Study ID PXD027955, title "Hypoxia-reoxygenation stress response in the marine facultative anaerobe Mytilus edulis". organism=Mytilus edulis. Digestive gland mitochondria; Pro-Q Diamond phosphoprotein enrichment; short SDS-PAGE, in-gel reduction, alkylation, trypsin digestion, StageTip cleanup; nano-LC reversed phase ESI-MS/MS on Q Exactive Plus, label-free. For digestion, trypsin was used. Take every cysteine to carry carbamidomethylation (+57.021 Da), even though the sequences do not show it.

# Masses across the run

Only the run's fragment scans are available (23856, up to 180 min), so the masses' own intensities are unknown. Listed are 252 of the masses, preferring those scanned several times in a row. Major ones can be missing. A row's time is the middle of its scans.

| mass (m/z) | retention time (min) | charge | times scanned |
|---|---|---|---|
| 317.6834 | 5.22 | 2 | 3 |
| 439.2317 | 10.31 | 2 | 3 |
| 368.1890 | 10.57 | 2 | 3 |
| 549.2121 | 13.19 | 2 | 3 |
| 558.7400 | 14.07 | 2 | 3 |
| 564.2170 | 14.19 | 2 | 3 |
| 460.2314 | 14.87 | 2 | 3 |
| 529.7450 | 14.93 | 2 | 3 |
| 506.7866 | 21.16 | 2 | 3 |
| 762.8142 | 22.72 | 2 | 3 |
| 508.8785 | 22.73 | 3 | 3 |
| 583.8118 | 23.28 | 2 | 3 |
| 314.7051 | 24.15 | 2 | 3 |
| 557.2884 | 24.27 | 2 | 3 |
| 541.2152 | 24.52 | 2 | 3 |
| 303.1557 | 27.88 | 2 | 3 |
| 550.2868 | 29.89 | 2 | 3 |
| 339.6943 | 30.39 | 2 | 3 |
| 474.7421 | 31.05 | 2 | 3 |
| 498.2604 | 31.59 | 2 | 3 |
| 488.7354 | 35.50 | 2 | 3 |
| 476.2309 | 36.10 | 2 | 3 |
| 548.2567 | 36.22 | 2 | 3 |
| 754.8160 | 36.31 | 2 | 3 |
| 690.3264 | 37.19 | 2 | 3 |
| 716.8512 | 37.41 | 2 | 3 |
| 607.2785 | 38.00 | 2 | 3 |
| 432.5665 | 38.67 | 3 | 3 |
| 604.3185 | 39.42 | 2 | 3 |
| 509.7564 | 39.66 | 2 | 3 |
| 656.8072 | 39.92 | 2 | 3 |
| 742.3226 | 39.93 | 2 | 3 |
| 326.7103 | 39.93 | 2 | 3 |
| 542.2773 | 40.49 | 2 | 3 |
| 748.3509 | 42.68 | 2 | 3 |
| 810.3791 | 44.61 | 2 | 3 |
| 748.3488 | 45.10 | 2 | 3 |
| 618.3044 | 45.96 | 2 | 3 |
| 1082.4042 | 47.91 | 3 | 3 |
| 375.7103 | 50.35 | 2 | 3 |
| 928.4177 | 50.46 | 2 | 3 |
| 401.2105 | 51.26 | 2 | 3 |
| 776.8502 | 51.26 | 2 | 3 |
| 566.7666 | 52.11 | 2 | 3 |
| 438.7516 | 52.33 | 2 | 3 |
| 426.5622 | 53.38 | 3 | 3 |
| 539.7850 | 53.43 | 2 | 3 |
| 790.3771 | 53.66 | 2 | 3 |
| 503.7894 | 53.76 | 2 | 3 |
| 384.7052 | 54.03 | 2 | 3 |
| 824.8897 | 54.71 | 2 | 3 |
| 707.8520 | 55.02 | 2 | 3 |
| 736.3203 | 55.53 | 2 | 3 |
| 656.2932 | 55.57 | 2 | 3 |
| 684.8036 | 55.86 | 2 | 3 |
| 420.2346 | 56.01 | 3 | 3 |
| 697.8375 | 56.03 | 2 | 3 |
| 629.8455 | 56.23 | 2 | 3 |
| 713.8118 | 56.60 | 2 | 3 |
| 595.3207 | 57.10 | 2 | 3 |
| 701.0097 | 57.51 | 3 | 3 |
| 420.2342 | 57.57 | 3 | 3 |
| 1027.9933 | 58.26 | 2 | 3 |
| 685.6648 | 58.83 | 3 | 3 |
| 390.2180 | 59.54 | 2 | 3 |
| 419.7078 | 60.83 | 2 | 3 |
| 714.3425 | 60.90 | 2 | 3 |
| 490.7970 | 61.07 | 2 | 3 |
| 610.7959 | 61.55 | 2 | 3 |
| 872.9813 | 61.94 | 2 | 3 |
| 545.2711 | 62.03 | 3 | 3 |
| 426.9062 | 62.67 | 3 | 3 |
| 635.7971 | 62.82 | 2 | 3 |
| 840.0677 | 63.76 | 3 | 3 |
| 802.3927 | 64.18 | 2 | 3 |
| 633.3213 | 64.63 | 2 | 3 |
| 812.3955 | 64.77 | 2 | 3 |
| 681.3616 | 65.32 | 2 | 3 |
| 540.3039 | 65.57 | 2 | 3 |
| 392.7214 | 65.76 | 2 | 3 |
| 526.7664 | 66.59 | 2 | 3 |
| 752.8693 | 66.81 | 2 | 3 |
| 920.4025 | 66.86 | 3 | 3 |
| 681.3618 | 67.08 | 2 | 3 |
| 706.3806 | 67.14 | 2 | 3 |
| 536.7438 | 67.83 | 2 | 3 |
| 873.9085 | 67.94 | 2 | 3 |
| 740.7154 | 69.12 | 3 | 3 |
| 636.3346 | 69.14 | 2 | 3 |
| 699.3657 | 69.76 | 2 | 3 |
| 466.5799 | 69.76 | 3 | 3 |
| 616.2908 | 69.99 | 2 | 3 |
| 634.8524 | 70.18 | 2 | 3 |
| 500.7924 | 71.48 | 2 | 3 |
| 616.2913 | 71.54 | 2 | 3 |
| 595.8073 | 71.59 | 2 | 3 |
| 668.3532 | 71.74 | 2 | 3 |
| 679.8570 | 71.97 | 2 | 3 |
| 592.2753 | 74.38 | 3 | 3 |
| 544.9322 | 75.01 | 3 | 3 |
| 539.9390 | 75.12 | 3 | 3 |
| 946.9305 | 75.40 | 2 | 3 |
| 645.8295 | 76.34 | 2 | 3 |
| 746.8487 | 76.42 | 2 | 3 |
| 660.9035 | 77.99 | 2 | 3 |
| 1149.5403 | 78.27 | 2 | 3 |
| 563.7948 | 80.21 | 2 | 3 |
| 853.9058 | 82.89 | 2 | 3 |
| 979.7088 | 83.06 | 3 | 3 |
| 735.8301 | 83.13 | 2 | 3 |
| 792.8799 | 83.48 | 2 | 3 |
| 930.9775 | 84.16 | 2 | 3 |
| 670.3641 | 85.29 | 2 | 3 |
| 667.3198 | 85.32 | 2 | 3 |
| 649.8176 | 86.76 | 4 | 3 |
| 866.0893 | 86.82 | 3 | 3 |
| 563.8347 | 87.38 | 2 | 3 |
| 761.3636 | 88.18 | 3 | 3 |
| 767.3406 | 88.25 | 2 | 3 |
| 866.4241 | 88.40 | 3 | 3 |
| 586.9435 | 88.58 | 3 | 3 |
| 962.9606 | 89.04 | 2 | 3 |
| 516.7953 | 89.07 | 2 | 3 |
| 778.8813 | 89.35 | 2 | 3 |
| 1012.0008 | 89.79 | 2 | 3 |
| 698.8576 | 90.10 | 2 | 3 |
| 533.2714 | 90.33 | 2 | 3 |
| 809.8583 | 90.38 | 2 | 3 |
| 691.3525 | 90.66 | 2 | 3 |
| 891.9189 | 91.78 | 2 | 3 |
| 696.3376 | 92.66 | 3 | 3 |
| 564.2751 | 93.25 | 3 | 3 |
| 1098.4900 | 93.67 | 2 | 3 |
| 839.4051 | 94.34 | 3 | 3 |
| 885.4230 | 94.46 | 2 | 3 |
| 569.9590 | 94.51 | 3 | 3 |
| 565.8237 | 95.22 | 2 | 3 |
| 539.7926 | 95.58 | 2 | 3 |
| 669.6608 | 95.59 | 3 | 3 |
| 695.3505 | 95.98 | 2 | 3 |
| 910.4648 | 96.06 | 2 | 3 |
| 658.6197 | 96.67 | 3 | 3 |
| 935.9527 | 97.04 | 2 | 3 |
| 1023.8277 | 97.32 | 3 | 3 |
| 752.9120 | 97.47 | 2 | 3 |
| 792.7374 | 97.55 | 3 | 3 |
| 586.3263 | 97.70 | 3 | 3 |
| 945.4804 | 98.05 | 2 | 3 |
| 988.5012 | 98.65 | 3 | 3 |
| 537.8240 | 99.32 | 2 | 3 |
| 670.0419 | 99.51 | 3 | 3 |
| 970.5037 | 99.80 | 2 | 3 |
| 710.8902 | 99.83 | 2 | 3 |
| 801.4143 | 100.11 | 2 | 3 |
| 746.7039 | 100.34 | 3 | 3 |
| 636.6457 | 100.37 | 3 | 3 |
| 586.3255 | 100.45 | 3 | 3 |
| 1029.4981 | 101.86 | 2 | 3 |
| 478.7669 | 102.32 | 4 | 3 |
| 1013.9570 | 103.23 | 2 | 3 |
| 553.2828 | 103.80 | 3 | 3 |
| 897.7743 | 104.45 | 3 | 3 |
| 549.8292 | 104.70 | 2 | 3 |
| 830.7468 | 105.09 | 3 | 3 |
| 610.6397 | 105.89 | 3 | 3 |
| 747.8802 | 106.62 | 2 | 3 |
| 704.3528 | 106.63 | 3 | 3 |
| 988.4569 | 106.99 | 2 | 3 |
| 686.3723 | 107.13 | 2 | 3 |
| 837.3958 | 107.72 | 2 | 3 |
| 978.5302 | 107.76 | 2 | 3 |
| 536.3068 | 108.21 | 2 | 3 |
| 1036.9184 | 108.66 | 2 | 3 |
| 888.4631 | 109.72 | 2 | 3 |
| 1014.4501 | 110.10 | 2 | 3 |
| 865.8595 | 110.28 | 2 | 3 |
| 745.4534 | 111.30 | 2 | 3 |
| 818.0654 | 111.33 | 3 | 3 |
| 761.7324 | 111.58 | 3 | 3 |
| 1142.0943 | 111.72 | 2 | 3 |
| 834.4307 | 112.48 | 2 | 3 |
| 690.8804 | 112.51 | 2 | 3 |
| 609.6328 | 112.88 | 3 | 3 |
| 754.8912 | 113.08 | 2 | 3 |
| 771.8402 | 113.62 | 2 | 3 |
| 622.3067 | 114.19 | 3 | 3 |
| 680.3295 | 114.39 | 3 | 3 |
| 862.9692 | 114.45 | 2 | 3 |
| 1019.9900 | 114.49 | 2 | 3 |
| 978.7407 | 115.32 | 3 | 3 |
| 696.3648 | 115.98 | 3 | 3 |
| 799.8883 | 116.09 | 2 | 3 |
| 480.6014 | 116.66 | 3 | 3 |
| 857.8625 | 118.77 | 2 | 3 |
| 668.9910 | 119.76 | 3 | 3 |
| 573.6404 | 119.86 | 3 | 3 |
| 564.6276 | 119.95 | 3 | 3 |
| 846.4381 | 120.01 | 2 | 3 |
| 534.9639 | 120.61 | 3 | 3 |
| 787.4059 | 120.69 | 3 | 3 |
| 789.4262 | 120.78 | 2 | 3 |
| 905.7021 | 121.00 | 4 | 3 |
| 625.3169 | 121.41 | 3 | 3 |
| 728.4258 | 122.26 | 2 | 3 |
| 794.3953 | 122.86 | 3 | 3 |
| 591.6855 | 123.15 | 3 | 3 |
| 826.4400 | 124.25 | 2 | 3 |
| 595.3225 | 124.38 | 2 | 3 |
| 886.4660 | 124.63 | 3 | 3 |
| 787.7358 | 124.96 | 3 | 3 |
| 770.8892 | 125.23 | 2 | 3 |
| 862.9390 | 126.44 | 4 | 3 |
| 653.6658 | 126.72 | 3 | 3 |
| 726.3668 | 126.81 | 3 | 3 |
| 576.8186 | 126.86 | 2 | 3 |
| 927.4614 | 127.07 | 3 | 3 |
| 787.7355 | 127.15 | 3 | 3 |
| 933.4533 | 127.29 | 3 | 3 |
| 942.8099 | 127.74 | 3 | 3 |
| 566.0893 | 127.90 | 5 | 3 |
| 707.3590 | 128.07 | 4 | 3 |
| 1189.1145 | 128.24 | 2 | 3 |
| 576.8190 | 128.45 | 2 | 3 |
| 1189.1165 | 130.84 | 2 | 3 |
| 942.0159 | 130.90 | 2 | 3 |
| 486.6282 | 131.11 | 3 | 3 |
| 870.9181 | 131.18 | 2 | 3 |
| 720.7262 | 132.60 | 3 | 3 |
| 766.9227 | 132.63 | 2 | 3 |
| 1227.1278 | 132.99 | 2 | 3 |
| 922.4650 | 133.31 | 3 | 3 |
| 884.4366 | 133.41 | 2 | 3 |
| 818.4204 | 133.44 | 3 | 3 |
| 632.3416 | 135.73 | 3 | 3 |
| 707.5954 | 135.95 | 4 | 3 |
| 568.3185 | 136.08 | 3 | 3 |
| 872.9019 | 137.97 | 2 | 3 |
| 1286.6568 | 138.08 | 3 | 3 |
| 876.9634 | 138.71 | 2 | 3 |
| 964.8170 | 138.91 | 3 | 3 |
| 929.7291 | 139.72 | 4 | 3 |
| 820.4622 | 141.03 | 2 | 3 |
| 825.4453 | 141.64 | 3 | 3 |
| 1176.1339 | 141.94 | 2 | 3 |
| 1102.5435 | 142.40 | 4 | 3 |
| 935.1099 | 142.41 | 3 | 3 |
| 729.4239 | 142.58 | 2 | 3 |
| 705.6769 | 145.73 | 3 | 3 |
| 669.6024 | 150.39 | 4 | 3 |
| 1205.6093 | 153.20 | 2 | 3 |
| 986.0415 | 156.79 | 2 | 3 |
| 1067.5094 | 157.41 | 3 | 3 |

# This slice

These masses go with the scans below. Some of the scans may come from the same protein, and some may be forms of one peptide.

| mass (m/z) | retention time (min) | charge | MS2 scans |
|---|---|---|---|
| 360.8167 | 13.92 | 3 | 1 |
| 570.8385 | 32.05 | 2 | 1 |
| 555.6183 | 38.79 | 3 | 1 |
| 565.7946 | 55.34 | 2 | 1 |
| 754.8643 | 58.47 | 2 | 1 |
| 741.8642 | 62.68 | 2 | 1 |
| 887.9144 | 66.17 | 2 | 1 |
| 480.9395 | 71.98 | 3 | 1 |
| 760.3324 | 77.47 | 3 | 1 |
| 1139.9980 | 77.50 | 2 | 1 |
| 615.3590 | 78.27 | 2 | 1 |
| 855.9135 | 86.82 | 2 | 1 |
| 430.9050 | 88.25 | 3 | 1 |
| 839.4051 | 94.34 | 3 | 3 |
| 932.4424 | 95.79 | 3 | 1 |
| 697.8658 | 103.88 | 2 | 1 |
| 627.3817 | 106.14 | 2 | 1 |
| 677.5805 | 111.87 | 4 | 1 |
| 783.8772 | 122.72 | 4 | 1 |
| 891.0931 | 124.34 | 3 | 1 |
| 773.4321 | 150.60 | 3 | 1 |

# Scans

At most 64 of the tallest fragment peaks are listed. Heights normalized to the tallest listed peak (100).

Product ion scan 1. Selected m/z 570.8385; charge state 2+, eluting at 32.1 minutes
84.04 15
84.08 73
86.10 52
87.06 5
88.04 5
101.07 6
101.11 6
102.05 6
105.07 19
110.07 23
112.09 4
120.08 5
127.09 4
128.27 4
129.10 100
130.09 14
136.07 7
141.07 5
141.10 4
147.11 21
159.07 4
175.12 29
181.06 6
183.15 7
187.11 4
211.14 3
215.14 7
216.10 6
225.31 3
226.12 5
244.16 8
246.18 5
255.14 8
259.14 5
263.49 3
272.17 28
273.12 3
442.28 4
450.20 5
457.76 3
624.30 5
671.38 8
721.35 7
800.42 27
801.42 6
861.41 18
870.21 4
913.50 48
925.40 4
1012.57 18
Putative peptide: KVIEQTGIPR (prob. 99%)
Source protein: Eukaryotic translation initiation factor 3 subunit C (MEDL_54866, A0A8S3UG68)
Interpreted peaks: 84.04 [immonium E-H2O], 84.08 [immonium K-NH3], 86.10 [immonium L/I], 101.07 [immonium Q], 101.11 [a1], 102.05 [immonium E], 112.09 [immonium R-NH3], 175.12 [y1], 211.14 [b2-NH3], 255.14 [y2-NH3], 272.17 [y2], 442.28 [y4], 671.38 [y6], 800.42 [y7], 913.50 [y8], 1012.57 [y9]

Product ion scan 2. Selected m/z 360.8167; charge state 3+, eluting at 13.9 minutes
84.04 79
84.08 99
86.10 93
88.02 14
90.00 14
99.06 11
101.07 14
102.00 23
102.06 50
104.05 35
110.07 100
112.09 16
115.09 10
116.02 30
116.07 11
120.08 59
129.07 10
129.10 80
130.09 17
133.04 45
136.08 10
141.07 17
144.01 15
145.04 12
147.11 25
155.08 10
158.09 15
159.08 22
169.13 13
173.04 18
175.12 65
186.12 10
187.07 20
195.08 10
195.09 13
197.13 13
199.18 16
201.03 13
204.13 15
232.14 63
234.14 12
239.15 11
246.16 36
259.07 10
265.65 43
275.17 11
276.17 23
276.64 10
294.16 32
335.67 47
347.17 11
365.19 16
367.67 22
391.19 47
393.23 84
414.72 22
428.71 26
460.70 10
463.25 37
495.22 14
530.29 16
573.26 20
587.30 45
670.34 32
Putative peptide: CGEM(+15.99)GHFAR (prob. 99%)
Source protein: Uncharacterized protein (MEDL_36151, A0A8S3SPZ7)
Interpreted peaks: 84.04 [immonium E-H2O], 102.06 [immonium E], 104.05 [immonium M], 110.07 [immonium H], 112.09 [immonium R-NH3], 120.08 [immonium F], 133.04 [a1], 158.09 [y1-NH3], 175.12 [y1], 246.16 [y2], 265.65 [y4++], 294.16 [y5++], 335.67 [y6-CH4SO++], 367.67 [y6++], 393.23 [y3], 428.71 [y8-CH4SO++], 460.70 [y8++], 530.29 [y4], 587.30 [y5], 670.34 [y6-CH4SO]

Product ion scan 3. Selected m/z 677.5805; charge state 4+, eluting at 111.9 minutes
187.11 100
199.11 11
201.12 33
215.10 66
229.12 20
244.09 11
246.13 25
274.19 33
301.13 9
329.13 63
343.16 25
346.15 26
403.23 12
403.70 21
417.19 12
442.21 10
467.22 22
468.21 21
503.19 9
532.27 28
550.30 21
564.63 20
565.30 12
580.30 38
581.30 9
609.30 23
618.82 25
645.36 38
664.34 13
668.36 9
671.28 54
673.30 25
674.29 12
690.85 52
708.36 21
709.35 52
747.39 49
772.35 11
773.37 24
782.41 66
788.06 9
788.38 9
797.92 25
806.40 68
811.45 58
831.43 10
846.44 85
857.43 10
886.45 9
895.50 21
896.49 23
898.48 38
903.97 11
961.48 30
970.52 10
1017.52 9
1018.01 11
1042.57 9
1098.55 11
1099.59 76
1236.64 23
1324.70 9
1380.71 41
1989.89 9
Putative peptide: DVMPACLNDPTLGSHGFIHLEEVR (prob. 99%)
Source protein: EPHX4 (MEDL_55303, A0A8S3ULQ1)
Interpreted peaks: 187.11 [a2], 199.11 [int PT], 201.12 [int EV-CO], 215.10 [b2], 229.12 [int EV], 274.19 [y2], 329.13 [int PAC], 343.16 [int LND], 403.23 [y3], 442.21 [int PACL], 503.19 [int CLND], 532.27 [y4], 550.30 [y9++], 564.63 [y15+++], 618.82 [y10++], 645.36 [y5], 671.28 [int PACLND], 690.85 [y12++], 747.39 [y13++], 782.41 [y6], 788.06 [y21+++], 797.92 [y14++], 846.44 [y15++], 895.50 [y7], 903.97 [y16++], 1017.52 [y18++], 1042.57 [y8], 1099.59 [y9], 1236.64 [y10], 1380.71 [y12]

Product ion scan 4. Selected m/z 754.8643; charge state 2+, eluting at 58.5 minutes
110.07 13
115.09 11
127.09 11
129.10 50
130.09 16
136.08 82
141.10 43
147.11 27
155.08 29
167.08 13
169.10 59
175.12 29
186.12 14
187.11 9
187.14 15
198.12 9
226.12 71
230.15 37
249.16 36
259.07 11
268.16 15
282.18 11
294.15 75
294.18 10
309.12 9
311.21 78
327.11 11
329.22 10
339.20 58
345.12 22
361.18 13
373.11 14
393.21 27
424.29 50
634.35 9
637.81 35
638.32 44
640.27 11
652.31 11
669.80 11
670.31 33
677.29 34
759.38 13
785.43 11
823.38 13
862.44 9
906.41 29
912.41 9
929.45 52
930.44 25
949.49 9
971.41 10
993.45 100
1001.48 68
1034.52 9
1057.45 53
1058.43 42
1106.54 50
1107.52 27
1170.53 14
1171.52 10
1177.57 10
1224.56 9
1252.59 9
Putative peptide: LGPALSM(+15.99)GNCVVM(+15.99)K (prob. 99%)
Source protein: aldehyde dehydrogenase (NAD(+)) (MEDL_37064, A0A8S3T4E0)
Interpreted peaks: 129.10 [y1-H2O], 130.09 [y1-NH3], 147.11 [y1], 230.15 [y2-CH4SO], 268.16 [b3], 294.15 [y2], 311.21 [a4], 329.22 [y3-CH4SO], 339.20 [b4], 393.21 [y3], 652.31 [y5], 759.38 [y7-CH4SO], 823.38 [y7], 906.41 [y8-CH4SO], 993.45 [y9-CH4SO], 1057.45 [y9], 1106.54 [y10-CH4SO], 1170.53 [y10], 1177.57 [y11-CH4SO]

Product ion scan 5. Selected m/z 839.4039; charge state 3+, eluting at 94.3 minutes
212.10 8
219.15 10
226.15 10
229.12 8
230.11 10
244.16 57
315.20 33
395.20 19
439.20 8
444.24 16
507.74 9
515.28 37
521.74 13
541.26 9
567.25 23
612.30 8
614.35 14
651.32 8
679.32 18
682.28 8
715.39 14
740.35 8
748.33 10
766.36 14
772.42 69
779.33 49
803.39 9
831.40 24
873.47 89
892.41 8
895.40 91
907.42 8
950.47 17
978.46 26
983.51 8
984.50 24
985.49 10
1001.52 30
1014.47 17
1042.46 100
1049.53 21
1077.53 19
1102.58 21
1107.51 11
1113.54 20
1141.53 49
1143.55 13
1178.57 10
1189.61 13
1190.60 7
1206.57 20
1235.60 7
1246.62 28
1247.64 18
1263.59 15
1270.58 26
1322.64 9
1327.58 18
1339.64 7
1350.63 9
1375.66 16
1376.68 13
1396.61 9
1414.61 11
Putative peptide: FRDM(+15.99)LSEFVEGSTQTGTVAEAPK (prob. 99%)
Source protein: PURA (MEDL_38951, A0A8S3SWU9)
Interpreted peaks: 212.10 [int TQ-H2O], 226.15 [y2-H2O], 229.12 [int VE], 230.11 [int TQ], 244.16 [y2], 315.20 [y3], 439.20 [b7-H2O++], 444.24 [y4], 515.28 [y5], 521.74 [b8++], 614.35 [y6], 679.32 [b5], 715.39 [y7], 748.33 [b6-H2O], 766.36 [b6], 772.42 [y8], 831.40 [b7-CH4SO], 873.47 [y9], 892.41 [b16-H2O++], 895.40 [b7], 978.46 [b8-CH4SO], 983.51 [y10-H2O], 984.50 [y10-NH3], 1001.52 [y10], 1014.47 [a8], 1042.46 [b8], 1077.53 [b9-CH4SO], 1102.58 [y11], 1113.54 [a9], 1141.53 [b9], 1189.61 [y12], 1206.57 [b10-CH4SO], 1246.62 [y13], 1263.59 [b11-CH4SO], 1270.58 [b10], 1327.58 [b11], 1350.63 [b12-CH4SO], 1375.66 [y14], 1396.61 [b12-H2O], 1414.61 [b12]

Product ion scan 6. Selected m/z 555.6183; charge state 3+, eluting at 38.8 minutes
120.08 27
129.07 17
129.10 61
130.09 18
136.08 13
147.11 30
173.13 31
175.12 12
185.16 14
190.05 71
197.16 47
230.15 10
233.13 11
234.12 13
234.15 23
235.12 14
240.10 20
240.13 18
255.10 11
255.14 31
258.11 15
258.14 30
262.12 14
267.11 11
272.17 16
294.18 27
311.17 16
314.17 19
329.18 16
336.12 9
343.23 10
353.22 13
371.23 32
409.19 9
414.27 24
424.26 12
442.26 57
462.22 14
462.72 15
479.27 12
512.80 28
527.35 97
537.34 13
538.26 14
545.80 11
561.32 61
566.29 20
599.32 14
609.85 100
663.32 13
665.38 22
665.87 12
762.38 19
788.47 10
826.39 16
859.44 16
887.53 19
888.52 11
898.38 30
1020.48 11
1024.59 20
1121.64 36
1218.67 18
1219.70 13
Putative peptide: (+42.01)-M(+15.99)EQPPHVRPSTLSK (prob. 99%)
Source protein: Tumor protein p53-inducible protein 11 (MEDL_13101, A0A8S3QZE8)
Interpreted peaks: 129.10 [y1-H2O], 130.09 [y1-NH3], 147.11 [y1], 190.05 [b1], 234.15 [y2], 255.10 [b2-CH4SO], 512.80 [y9++], 561.32 [y10++], 609.85 [y11++], 788.47 [y7], 887.53 [y8], 1024.59 [y9], 1121.64 [y10]

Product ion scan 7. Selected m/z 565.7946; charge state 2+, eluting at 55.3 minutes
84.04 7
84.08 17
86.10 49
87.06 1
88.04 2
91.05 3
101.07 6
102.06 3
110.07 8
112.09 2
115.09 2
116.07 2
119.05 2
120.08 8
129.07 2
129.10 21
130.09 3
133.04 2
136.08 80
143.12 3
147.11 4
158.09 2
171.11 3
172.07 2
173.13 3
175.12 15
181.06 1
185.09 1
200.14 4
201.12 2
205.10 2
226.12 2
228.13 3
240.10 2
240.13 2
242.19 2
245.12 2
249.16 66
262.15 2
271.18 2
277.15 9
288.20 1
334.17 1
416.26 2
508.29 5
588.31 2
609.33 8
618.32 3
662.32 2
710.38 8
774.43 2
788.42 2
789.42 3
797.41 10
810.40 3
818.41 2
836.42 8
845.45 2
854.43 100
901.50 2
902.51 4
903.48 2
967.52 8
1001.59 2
Putative peptide: YIGSTTGYIR (prob. 99%)
Source protein: ASZ1 (MEDL_65302, A0A8S3VJH8)
Interpreted peaks: 86.10 [immonium L/I], 112.09 [immonium R-NH3], 136.08 [immonium Y], 143.12 [int IG-CO], 158.09 [y1-NH3], 171.11 [int IG], 175.12 [y1], 249.16 [a2], 271.18 [y2-NH3], 277.15 [b2], 288.20 [y2], 334.17 [b3], 508.29 [y4], 609.33 [y5], 710.38 [y6], 797.41 [y7], 836.42 [y8-H2O], 854.43 [y8], 967.52 [y9]

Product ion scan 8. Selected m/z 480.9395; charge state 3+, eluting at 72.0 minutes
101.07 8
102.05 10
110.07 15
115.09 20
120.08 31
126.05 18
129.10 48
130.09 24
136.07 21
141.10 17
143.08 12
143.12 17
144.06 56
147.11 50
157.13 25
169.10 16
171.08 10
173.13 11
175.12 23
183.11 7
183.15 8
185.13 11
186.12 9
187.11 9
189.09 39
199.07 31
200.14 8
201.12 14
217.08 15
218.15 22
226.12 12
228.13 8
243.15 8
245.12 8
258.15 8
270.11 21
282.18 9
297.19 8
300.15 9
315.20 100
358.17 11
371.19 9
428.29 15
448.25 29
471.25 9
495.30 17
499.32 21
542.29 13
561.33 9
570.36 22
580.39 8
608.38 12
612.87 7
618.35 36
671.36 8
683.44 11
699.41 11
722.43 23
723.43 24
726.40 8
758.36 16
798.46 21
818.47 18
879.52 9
Putative peptide: DTALNKDLAALPAK (prob. 99%)
Source protein: EPHX4 (MEDL_55303, A0A8S3ULQ1)
Interpreted peaks: 129.10 [y1-H2O], 130.09 [y1-NH3], 147.11 [y1], 189.09 [a2], 199.07 [b2-H2O], 200.14 [y2-H2O], 201.12 [y2-NH3], 217.08 [b2], 218.15 [y2], 270.11 [b3-H2O], 282.18 [int ALP], 297.19 [y3-H2O], 300.15 [int DLA], 315.20 [y3], 358.17 [int NKD], 371.19 [int DLAA], 428.29 [y4], 471.25 [int LNKD], 499.32 [y5], 570.36 [y6], 612.87 [y12++], 683.44 [y7], 758.36 [b7], 798.46 [y8]

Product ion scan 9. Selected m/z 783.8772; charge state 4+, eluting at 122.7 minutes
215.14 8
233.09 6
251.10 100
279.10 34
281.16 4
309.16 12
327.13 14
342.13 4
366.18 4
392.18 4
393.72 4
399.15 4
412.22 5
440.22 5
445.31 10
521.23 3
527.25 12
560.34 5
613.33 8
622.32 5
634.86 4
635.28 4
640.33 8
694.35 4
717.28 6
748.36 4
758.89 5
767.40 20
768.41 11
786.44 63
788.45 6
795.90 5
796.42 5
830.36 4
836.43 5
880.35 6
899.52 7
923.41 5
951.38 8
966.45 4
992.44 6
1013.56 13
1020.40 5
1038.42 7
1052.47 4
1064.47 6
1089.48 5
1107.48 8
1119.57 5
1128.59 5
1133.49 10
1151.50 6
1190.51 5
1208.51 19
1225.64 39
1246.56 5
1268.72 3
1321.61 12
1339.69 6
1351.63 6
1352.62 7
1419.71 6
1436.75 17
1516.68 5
Putative peptide: DYLTDFSEHYASLGPPNPDNLPEDGKLK (prob. 90%)
Source protein: PURA (MEDL_38951, A0A8S3SWU9)
Interpreted peaks: 215.14 [int LT], 251.10 [a2], 279.10 [b2], 309.16 [int PPN], 327.13 [int NPD], 342.13 [int PED], 366.18 [int GPPN], 392.18 [b3], 393.72 [y7++], 399.15 [int PEDG], 440.22 [int PDNL], 445.31 [y4], 521.23 [int PPNPD], 527.25 [int PEDGK], 560.34 [y5], 613.33 [y11++], 635.28 [int PPNPDN], 640.33 [int PEDGKL], 758.89 [y14-NH3++], 767.40 [y14++], 786.44 [y7], 899.52 [y8], 1013.56 [y9], 1128.59 [y10], 1225.64 [y11], 1339.69 [y12], 1419.71 [y13-NH3], 1436.75 [y13]

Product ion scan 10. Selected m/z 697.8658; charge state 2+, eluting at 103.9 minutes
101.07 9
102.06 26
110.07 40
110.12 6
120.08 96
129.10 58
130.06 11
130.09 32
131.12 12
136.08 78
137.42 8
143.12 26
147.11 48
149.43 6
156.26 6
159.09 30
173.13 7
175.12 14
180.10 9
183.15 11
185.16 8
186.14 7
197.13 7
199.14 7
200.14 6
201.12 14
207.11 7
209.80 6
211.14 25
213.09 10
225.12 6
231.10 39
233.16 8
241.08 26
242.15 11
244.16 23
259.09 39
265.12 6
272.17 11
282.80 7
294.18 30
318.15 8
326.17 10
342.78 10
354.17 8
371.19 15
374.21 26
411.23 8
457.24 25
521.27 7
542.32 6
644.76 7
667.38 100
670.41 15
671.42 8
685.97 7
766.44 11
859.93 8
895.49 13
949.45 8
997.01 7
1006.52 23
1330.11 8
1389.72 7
Putative peptide: EELQEVPLYFK (prob. 99%)
Source protein: tRNA (guanine(26)-N(2))-dimethyltransferase (MEDL_42057, A0A8S3TFV9)
Interpreted peaks: 101.07 [immonium Q], 102.06 [a1], 120.08 [immonium F], 129.10 [y1-H2O], 130.09 [y1-NH3], 136.08 [immonium Y], 147.11 [y1], 183.15 [int PL-CO], 197.13 [int VP], 211.14 [int PL], 231.10 [a2], 241.08 [b2-H2O], 242.15 [int LQ], 259.09 [b2], 294.18 [y2], 326.17 [int EVP], 354.17 [b3-H2O], 371.19 [int ELQ], 374.21 [int PLY], 457.24 [y3], 521.27 [int PLYF], 667.38 [y5], 766.44 [y6], 895.49 [y7], 1006.52 [y8-NH3]

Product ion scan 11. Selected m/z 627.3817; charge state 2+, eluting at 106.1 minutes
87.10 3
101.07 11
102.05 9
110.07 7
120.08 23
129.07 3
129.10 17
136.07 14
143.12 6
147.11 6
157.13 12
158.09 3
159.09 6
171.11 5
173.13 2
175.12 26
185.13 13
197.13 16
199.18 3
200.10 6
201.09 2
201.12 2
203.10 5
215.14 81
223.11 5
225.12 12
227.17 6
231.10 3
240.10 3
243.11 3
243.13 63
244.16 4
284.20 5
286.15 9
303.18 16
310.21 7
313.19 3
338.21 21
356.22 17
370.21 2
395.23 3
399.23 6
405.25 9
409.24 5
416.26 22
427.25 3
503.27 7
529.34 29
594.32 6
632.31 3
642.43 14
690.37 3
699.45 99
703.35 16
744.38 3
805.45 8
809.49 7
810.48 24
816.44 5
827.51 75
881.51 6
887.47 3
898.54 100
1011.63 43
Putative peptide: ELLAQGLLLQR (prob. 99%)
Source protein: Eukaryotic translation initiation factor 3 subunit C (MEDL_54866, A0A8S3UG68)
Interpreted peaks: 101.07 [immonium Q], 102.05 [a1], 143.12 [int GL-CO], 157.13 [int LA-CO], 158.09 [y1-NH3], 171.11 [int GL], 175.12 [y1], 185.13 [int LA], 199.18 [int LL-CO], 200.10 [int AQ], 215.14 [a2], 225.12 [b2-H2O], 227.17 [int LL], 243.13 [b2], 284.20 [int GLL], 286.15 [y2-NH3], 303.18 [y2], 313.19 [int LAQ], 338.21 [b3-H2O], 356.22 [b3], 370.21 [int LAQG], 399.23 [y3-NH3], 409.24 [b4-H2O], 416.26 [y3], 427.25 [b4], 529.34 [y4], 594.32 [b6-H2O], 642.43 [y5], 699.45 [y6], 810.48 [y7-NH3], 827.51 [y7], 881.51 [y8-NH3], 898.54 [y8], 1011.63 [y9]

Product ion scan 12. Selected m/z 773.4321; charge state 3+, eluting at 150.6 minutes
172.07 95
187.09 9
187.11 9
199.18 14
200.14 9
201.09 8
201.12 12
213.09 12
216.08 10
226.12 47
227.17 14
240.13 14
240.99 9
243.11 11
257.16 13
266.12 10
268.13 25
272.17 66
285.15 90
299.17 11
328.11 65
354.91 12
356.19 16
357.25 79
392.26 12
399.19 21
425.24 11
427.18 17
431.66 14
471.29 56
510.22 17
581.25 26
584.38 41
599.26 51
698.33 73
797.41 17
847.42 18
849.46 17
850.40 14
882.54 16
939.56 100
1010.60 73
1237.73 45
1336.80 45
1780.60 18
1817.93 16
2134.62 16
Putative peptide: NGIPDDVTAVVNLAGANILNPLK (prob. 90%)
Source protein: K07071 (MEDL_22467, A0A8S3RI05)
Interpreted peaks: 172.07 [b2], 199.18 [int IL-CO], 201.12 [int VT], 213.09 [int PD], 227.17 [int IL], 243.11 [int GAN], 257.16 [a3], 268.13 [b3-NH3], 285.15 [b3], 299.17 [int NLA], 328.11 [int PDD], 356.19 [int NLAG], 357.25 [y3], 427.18 [int PDDV], 471.29 [y4], 584.38 [y5], 599.26 [int PDDVTA], 882.54 [y8], 939.56 [y9], 1010.60 [y10], 1237.73 [y12], 1336.80 [y13]

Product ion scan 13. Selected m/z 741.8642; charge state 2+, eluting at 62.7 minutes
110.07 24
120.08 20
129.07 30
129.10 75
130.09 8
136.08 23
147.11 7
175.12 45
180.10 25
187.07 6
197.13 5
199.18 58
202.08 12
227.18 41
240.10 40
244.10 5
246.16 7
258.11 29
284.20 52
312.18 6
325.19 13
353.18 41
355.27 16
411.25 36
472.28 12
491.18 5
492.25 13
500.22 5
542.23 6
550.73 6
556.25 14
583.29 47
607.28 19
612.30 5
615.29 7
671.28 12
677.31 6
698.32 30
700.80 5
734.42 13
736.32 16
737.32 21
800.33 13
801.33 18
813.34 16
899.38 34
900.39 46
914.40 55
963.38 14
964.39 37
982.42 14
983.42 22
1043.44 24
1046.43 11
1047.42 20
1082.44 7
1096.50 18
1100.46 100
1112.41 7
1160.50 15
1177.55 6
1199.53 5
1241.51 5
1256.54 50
Putative peptide: LLGVGETDDGDVHR (prob. 99%)
Source protein: Tumor protein p53-inducible protein 11 (MEDL_13101, A0A8S3QZE8)
Interpreted peaks: 110.07 [immonium H], 175.12 [y1], 187.07 [int GE], 199.18 [a2], 227.18 [b2], 284.20 [b3], 312.18 [y2], 411.25 [y3], 550.73 [y10++], 583.29 [y5], 698.32 [y6], 813.34 [y7], 914.40 [y8], 1043.44 [y9], 1082.44 [y10-H2O], 1100.46 [y10], 1199.53 [y11], 1256.54 [y12]

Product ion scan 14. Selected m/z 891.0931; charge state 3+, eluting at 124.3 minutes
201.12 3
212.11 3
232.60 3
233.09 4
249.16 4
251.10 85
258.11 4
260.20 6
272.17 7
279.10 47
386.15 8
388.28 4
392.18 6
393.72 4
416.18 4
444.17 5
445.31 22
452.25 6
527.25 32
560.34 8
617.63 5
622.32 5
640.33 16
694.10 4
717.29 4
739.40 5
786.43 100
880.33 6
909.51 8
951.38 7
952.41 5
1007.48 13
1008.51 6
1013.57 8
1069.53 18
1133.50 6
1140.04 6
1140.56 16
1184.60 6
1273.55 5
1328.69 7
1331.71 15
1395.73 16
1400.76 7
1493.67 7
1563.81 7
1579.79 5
Putative peptide: DYLTDFSEHYASLDNLPEDGKLK at M+1 (prob. 90%)
Source protein: a variant or close relative of PURA (MEDL_38951, A0A8S3SWU9)
Interpreted peaks: 201.12 [int SL], 251.10 [a2], 260.20 [y2], 279.10 [b2], 392.18 [b3], 393.72 [y7++], 445.31 [y4], 527.25 [int PEDGK], 560.34 [y5], 640.33 [int PEDGKL], 786.43 [y7], 1013.57 [y9], 1140.04 [y20++]

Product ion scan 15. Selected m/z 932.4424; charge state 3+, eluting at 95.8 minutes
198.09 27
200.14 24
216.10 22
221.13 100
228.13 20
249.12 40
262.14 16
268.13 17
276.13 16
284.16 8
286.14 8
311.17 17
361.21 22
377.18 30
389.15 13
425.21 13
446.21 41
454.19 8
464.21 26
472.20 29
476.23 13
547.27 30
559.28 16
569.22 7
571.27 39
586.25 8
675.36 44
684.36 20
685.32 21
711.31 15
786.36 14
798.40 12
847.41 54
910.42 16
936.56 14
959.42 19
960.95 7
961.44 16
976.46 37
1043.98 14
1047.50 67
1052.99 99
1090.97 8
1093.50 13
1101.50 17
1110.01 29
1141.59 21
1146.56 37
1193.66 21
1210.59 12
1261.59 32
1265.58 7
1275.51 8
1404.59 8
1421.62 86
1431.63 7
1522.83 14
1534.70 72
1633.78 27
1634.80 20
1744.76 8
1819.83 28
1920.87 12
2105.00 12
Putative peptide: TFQSINPSTGEVICDVAEGDKADVDK (prob. 99%)
Source protein: aldehyde dehydrogenase (NAD(+)) (MEDL_37064, A0A8S3T4E0)
Interpreted peaks: 198.09 [int QS-H2O], 200.14 [int KA], 216.10 [int QS], 221.13 [a2], 228.13 [int IN], 249.12 [b2], 262.14 [y2], 268.13 [int PST-H2O], 276.13 [int FQ], 286.14 [int PST], 361.21 [y3], 377.18 [b3], 389.15 [int ICD], 446.21 [b4-H2O], 464.21 [b4], 472.20 [int PSTGE], 476.23 [y4], 547.27 [y5], 559.28 [b5-H2O], 571.27 [int PSTGEV], 675.36 [y6], 711.31 [y13++], 847.41 [y8], 910.42 [y17++], 959.42 [y9-NH3], 960.95 [y18++], 961.44 [y18++ isotope], 976.46 [b9], 1043.98 [y20-H2O++], 1047.50 [y10], 1052.99 [y20++], 1101.50 [y21-NH3++], 1110.01 [y21++], 1146.56 [y11], 1261.59 [b12], 1265.58 [y24-NH3++], 1404.59 [y13-NH3], 1421.62 [y13], 1534.70 [b14], 1633.78 [y15], 1819.83 [b17], 1920.87 [y18], 2105.00 [y20]

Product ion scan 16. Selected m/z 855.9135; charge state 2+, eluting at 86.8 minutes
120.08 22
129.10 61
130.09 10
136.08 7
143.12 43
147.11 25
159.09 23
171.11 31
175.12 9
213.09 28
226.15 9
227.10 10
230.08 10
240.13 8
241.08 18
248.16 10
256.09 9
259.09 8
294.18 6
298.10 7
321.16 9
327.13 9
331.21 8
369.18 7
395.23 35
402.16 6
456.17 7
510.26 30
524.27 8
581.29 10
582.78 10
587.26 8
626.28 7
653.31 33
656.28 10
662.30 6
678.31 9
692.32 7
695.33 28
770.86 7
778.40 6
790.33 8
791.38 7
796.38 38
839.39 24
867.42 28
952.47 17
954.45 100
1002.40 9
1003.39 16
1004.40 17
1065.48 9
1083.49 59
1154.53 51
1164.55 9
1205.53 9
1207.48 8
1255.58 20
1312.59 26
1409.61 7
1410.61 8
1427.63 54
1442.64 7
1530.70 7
Putative peptide: GILN(+0.98)GTAESATNADFTK (prob. 90%)
Source protein: K07071 (MEDL_22467, A0A8S3RI05)
Interpreted peaks: 120.08 [immonium F], 129.10 [y1-H2O], 130.09 [y1-NH3], 143.12 [a2], 147.11 [y1], 171.11 [b2], 248.16 [y2], 395.23 [y3], 402.16 [int TNAD], 510.26 [y4], 581.29 [y5], 678.31 [y6-NH3], 695.33 [y6], 770.86 [y15++], 796.38 [y7], 867.42 [y8], 954.45 [y9], 1065.48 [y10-H2O], 1083.49 [y10], 1154.53 [y11], 1255.58 [y12], 1312.59 [y13], 1409.61 [y14-H2O], 1410.61 [y14-NH3], 1427.63 [y14]

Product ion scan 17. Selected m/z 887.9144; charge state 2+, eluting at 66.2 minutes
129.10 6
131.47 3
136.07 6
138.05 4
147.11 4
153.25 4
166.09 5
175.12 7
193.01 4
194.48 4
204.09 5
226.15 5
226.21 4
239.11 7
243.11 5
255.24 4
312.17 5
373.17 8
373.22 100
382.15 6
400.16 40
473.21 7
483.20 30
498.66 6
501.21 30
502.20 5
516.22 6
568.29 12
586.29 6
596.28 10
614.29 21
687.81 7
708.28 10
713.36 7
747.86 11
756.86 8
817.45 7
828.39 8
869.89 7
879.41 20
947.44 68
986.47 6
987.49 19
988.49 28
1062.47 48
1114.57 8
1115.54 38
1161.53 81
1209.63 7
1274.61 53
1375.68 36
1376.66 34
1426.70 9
Putative peptide: FDHTIVDGTATEDPTR (prob. 99%)
Source protein: Eukaryotic translation initiation factor 3 subunit C (MEDL_54866, A0A8S3UG68)
Interpreted peaks: 175.12 [y1], 239.11 [int HT], 373.17 [int VDGT], 373.22 [y3], 382.15 [b3-H2O], 400.16 [b3], 473.21 [a4], 483.20 [b4-H2O], 501.21 [b4], 586.29 [a5], 596.28 [b5-H2O], 614.29 [b5], 713.36 [b6], 747.86 [y14-H2O++], 756.86 [y14++], 828.39 [b7], 947.44 [y9], 1062.47 [y10], 1161.53 [y11], 1274.61 [y12]

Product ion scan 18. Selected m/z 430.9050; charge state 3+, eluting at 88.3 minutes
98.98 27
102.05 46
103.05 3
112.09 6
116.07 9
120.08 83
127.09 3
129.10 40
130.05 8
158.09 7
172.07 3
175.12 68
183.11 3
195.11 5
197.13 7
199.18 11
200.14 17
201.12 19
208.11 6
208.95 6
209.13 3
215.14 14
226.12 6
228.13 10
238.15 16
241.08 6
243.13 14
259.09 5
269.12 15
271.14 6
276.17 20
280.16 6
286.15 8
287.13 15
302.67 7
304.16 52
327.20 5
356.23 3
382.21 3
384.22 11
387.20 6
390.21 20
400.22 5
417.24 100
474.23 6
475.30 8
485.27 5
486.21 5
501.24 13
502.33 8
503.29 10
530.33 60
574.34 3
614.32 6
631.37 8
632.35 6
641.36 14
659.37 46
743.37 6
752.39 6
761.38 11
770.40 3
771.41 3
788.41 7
Putative peptide: FKNIEELIER (prob. 98%)
Source protein: aldehyde dehydrogenase (NAD(+)) (MEDL_37064, A0A8S3T4E0)
Interpreted peaks: 102.05 [immonium E], 112.09 [immonium R-NH3], 120.08 [immonium F], 158.09 [y1-NH3], 175.12 [y1], 200.14 [int NI-CO], 209.13 [y3++], 215.14 [int IE-CO], 228.13 [int NI], 241.08 [int EE-H2O], 243.13 [int IE], 259.09 [int EE], 276.17 [b2], 286.15 [y2-H2O], 287.13 [y2-NH3], 304.16 [y2], 356.23 [int KNI], 390.21 [b3], 400.22 [y3-NH3], 417.24 [y3], 485.27 [b8-H2O++], 486.21 [int NIEE], 530.33 [y4], 641.36 [y5-H2O], 659.37 [y5], 743.37 [b6-H2O], 761.38 [b6], 770.40 [y6-H2O], 788.41 [y6]

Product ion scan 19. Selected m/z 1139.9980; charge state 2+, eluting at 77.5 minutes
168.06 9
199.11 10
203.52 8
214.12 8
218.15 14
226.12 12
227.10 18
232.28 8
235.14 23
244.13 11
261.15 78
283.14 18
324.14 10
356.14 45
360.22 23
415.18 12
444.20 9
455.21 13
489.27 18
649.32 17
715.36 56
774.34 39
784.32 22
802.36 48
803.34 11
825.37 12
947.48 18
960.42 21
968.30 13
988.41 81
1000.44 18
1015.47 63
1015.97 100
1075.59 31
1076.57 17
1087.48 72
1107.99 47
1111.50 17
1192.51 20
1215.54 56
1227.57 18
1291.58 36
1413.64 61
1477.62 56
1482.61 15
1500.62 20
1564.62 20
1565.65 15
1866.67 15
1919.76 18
Putative peptide: YVEDASHWVQM(+15.99)DSPEEVNK (prob. 90%)
Source protein: EPHX4 (MEDL_55303, A0A8S3ULQ1)
Interpreted peaks: 199.11 [int PE-CO], 214.12 [int VN], 227.10 [int PE], 235.14 [a2], 244.13 [y2-NH3], 261.15 [y2], 324.14 [int HW], 356.14 [int PEE], 360.22 [y3], 415.18 [int VEDA], 455.21 [int PEEV], 489.27 [y4], 715.36 [y6], 784.32 [b7-H2O], 960.42 [a8], 988.41 [b8], 1087.48 [b9], 1107.99 [precursor-CH4SO++], 1192.51 [y10], 1215.54 [b10], 1227.57 [y11-CH4SO], 1291.58 [y11], 1500.62 [b13-CH4SO], 1564.62 [b13], 1919.76 [b16]

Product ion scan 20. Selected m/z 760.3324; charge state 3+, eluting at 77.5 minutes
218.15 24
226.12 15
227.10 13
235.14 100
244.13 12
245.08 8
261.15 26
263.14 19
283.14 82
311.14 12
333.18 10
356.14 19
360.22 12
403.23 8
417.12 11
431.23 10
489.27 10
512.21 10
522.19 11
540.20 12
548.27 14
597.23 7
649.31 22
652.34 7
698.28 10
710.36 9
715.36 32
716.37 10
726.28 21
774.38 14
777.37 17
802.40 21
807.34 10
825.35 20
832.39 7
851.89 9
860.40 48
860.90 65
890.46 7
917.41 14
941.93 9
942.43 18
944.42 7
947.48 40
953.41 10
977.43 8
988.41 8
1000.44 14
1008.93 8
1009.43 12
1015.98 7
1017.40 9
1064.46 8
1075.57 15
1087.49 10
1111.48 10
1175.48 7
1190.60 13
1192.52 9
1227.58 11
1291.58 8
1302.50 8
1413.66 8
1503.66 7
The same neutral mass as scan 19, at another charge and at about the same time. Shared peaks include scan 19's b8, b9, y2, y3, y4, y6, y10 and y11.
Putative peptide: YVEDASHWVQM(+15.99)DSPEEVNK (prob. 99%)
Source protein: EPHX4 (MEDL_55303, A0A8S3ULQ1)
Interpreted peaks: 235.14 [a2], 244.13 [y2-NH3], 261.15 [y2], 263.14 [b2], 356.14 [int PEE], 360.22 [y3], 489.27 [y4], 715.36 [y6], 802.40 [y7], 917.41 [y8], 944.42 [y16++], 988.41 [b8], 1000.44 [y17-NH3++], 1008.93 [y17++], 1009.43 [y17++ isotope], 1064.46 [y9], 1087.49 [b9], 1175.48 [y10-NH3], 1192.52 [y10], 1227.58 [y11-CH4SO], 1291.58 [y11], 1413.66 [y12-CH4SO]

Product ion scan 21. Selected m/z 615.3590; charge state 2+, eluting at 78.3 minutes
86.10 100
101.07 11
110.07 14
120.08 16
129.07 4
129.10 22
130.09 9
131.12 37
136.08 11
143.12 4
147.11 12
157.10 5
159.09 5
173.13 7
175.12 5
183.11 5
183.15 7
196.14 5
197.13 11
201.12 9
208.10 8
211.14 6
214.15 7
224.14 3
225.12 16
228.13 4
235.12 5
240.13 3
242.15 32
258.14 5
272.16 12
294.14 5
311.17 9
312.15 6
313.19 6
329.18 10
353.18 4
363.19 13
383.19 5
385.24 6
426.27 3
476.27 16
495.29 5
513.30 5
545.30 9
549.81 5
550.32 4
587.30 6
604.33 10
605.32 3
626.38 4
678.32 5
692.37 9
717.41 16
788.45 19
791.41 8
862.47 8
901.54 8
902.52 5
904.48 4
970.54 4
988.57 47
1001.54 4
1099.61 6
Putative peptide: LQSLALQLSEK (prob. 99%)
Source protein: Eukaryotic translation initiation factor 3 subunit C (MEDL_54866, A0A8S3UG68)
Interpreted peaks: 86.10 [immonium L/I], 101.07 [immonium Q], 129.10 [y1-H2O], 130.09 [y1-NH3], 147.11 [y1], 173.13 [int SL-CO], 183.11 [int SL-H2O], 201.12 [int SL], 214.15 [a2], 224.14 [b2-H2O], 225.12 [b2-NH3], 242.15 [b2], 258.14 [y2-H2O], 272.16 [int SLA], 311.17 [b3-H2O], 312.15 [b3-NH3], 313.19 [int ALQ], 329.18 [b3], 363.19 [y3], 385.24 [int SLAL], 426.27 [int LALQ], 476.27 [y4], 495.29 [b5-H2O], 513.30 [b5], 549.81 [y10-H2O++], 587.30 [y5-NH3], 604.33 [y5], 626.38 [b6], 717.41 [y6], 788.45 [y7], 901.54 [y8], 988.57 [y9]
Likely co-fragmented peptide: VGAPLICTELR, 2+, precursor 614.84. Ions: 157.10 [b2], 175.12 [y1], 228.13 [b3], 678.32 [y5], 791.41 [y6], 1001.54 [y8]

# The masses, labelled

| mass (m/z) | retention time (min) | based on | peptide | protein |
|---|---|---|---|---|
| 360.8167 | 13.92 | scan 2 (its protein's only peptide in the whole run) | CGEM(+15.99)GHFAR | Uncharacterized protein (A0A8S3SPZ7) (rests on one peptide) |
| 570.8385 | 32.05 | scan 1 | KVIEQTGIPR | Eukaryotic translation initiation factor 3 subunit C (A0A8S3UG68) |
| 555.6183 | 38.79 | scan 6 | (+42.01)-M(+15.99)EQPPHVRPSTLSK | Tumor protein p53-inducible protein 11 (A0A8S3QZE8) |
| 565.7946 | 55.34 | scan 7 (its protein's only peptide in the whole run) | YIGSTTGYIR | ASZ1 (A0A8S3VJH8) (rests on one peptide) |
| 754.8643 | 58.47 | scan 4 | LGPALSM(+15.99)GNCVVM(+15.99)K | aldehyde dehydrogenase (NAD(+)) (A0A8S3T4E0) |
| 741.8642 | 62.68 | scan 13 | LLGVGETDDGDVHR | Tumor protein p53-inducible protein 11 (A0A8S3QZE8) |
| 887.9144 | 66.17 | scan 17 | FDHTIVDGTATEDPTR | Eukaryotic translation initiation factor 3 subunit C (A0A8S3UG68) |
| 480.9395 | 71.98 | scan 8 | DTALNKDLAALPAK | EPHX4 (A0A8S3ULQ1) |
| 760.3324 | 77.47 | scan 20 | YVEDASHWVQM(+15.99)DSPEEVNK | EPHX4 (A0A8S3ULQ1) |
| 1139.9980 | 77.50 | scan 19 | YVEDASHWVQM(+15.99)DSPEEVNK | EPHX4 (A0A8S3ULQ1) |
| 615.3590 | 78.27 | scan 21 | LQSLALQLSEK | Eukaryotic translation initiation factor 3 subunit C (A0A8S3UG68) |
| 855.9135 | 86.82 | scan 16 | GILN(+0.98)GTAESATNADFTK | K07071 (A0A8S3RI05) |
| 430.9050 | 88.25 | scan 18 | FKNIEELIER | aldehyde dehydrogenase (NAD(+)) (A0A8S3T4E0) |
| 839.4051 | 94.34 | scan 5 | FRDM(+15.99)LSEFVEGSTQTGTVAEAPK | PURA (A0A8S3SWU9) |
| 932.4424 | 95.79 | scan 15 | TFQSINPSTGEVICDVAEGDKADVDK | aldehyde dehydrogenase (NAD(+)) (A0A8S3T4E0) |
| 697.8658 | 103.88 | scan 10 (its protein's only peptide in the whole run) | EELQEVPLYFK | tRNA (guanine(26)-N(2))-dimethyltransferase (A0A8S3TFV9) (rests on one peptide) |
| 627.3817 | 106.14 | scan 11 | ELLAQGLLLQR | Eukaryotic translation initiation factor 3 subunit C (A0A8S3UG68) |
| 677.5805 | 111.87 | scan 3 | DVMPACLNDPTLGSHGFIHLEEVR | EPHX4 (A0A8S3ULQ1) |
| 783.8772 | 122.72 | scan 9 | DYLTDFSEHYASLGPPNPDNLPEDGKLK | PURA (A0A8S3SWU9) |
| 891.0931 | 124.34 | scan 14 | DYLTDFSEHYASLDNLPEDGKLK at M+1 | a variant or close relative of PURA (A0A8S3SWU9) |
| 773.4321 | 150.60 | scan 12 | NGIPDDVTAVVNLAGANILNPLK | K07071 (A0A8S3RI05) |

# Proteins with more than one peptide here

- Scans 1, 11, 17 and 21: 4 peptides of Eukaryotic translation initiation factor 3 subunit C (MEDL_54866, A0A8S3UG68). These scans cover residues 88-97, 489-504, 603-613 and 811-821 of its 914 residues.
- Scans 3, 8, 19 and 20: 3 peptides of EPHX4 (MEDL_55303, A0A8S3ULQ1). These scans cover residues 24-47, 280-293 and 302-320 of its 328 residues.
- Scans 4, 15 and 18: 3 peptides of aldehyde dehydrogenase (NAD(+)) (MEDL_37064, A0A8S3T4E0). These scans cover residues 56-81, 199-212 and 430-439 of its 520 residues.
- Scans 5, 9 and 14: 3 peptides of PURA (MEDL_38951, A0A8S3SWU9) or of its close relatives.
- Scans 6 and 13: 2 peptides of Tumor protein p53-inducible protein 11 (MEDL_13101, A0A8S3QZE8). These scans cover residues 1-14 and 29-42 of its 155 residues.
- Scans 12 and 16: 2 peptides of K07071 (MEDL_22467, A0A8S3RI05). These scans cover residues 47-69 and 216-232 of its 295 residues.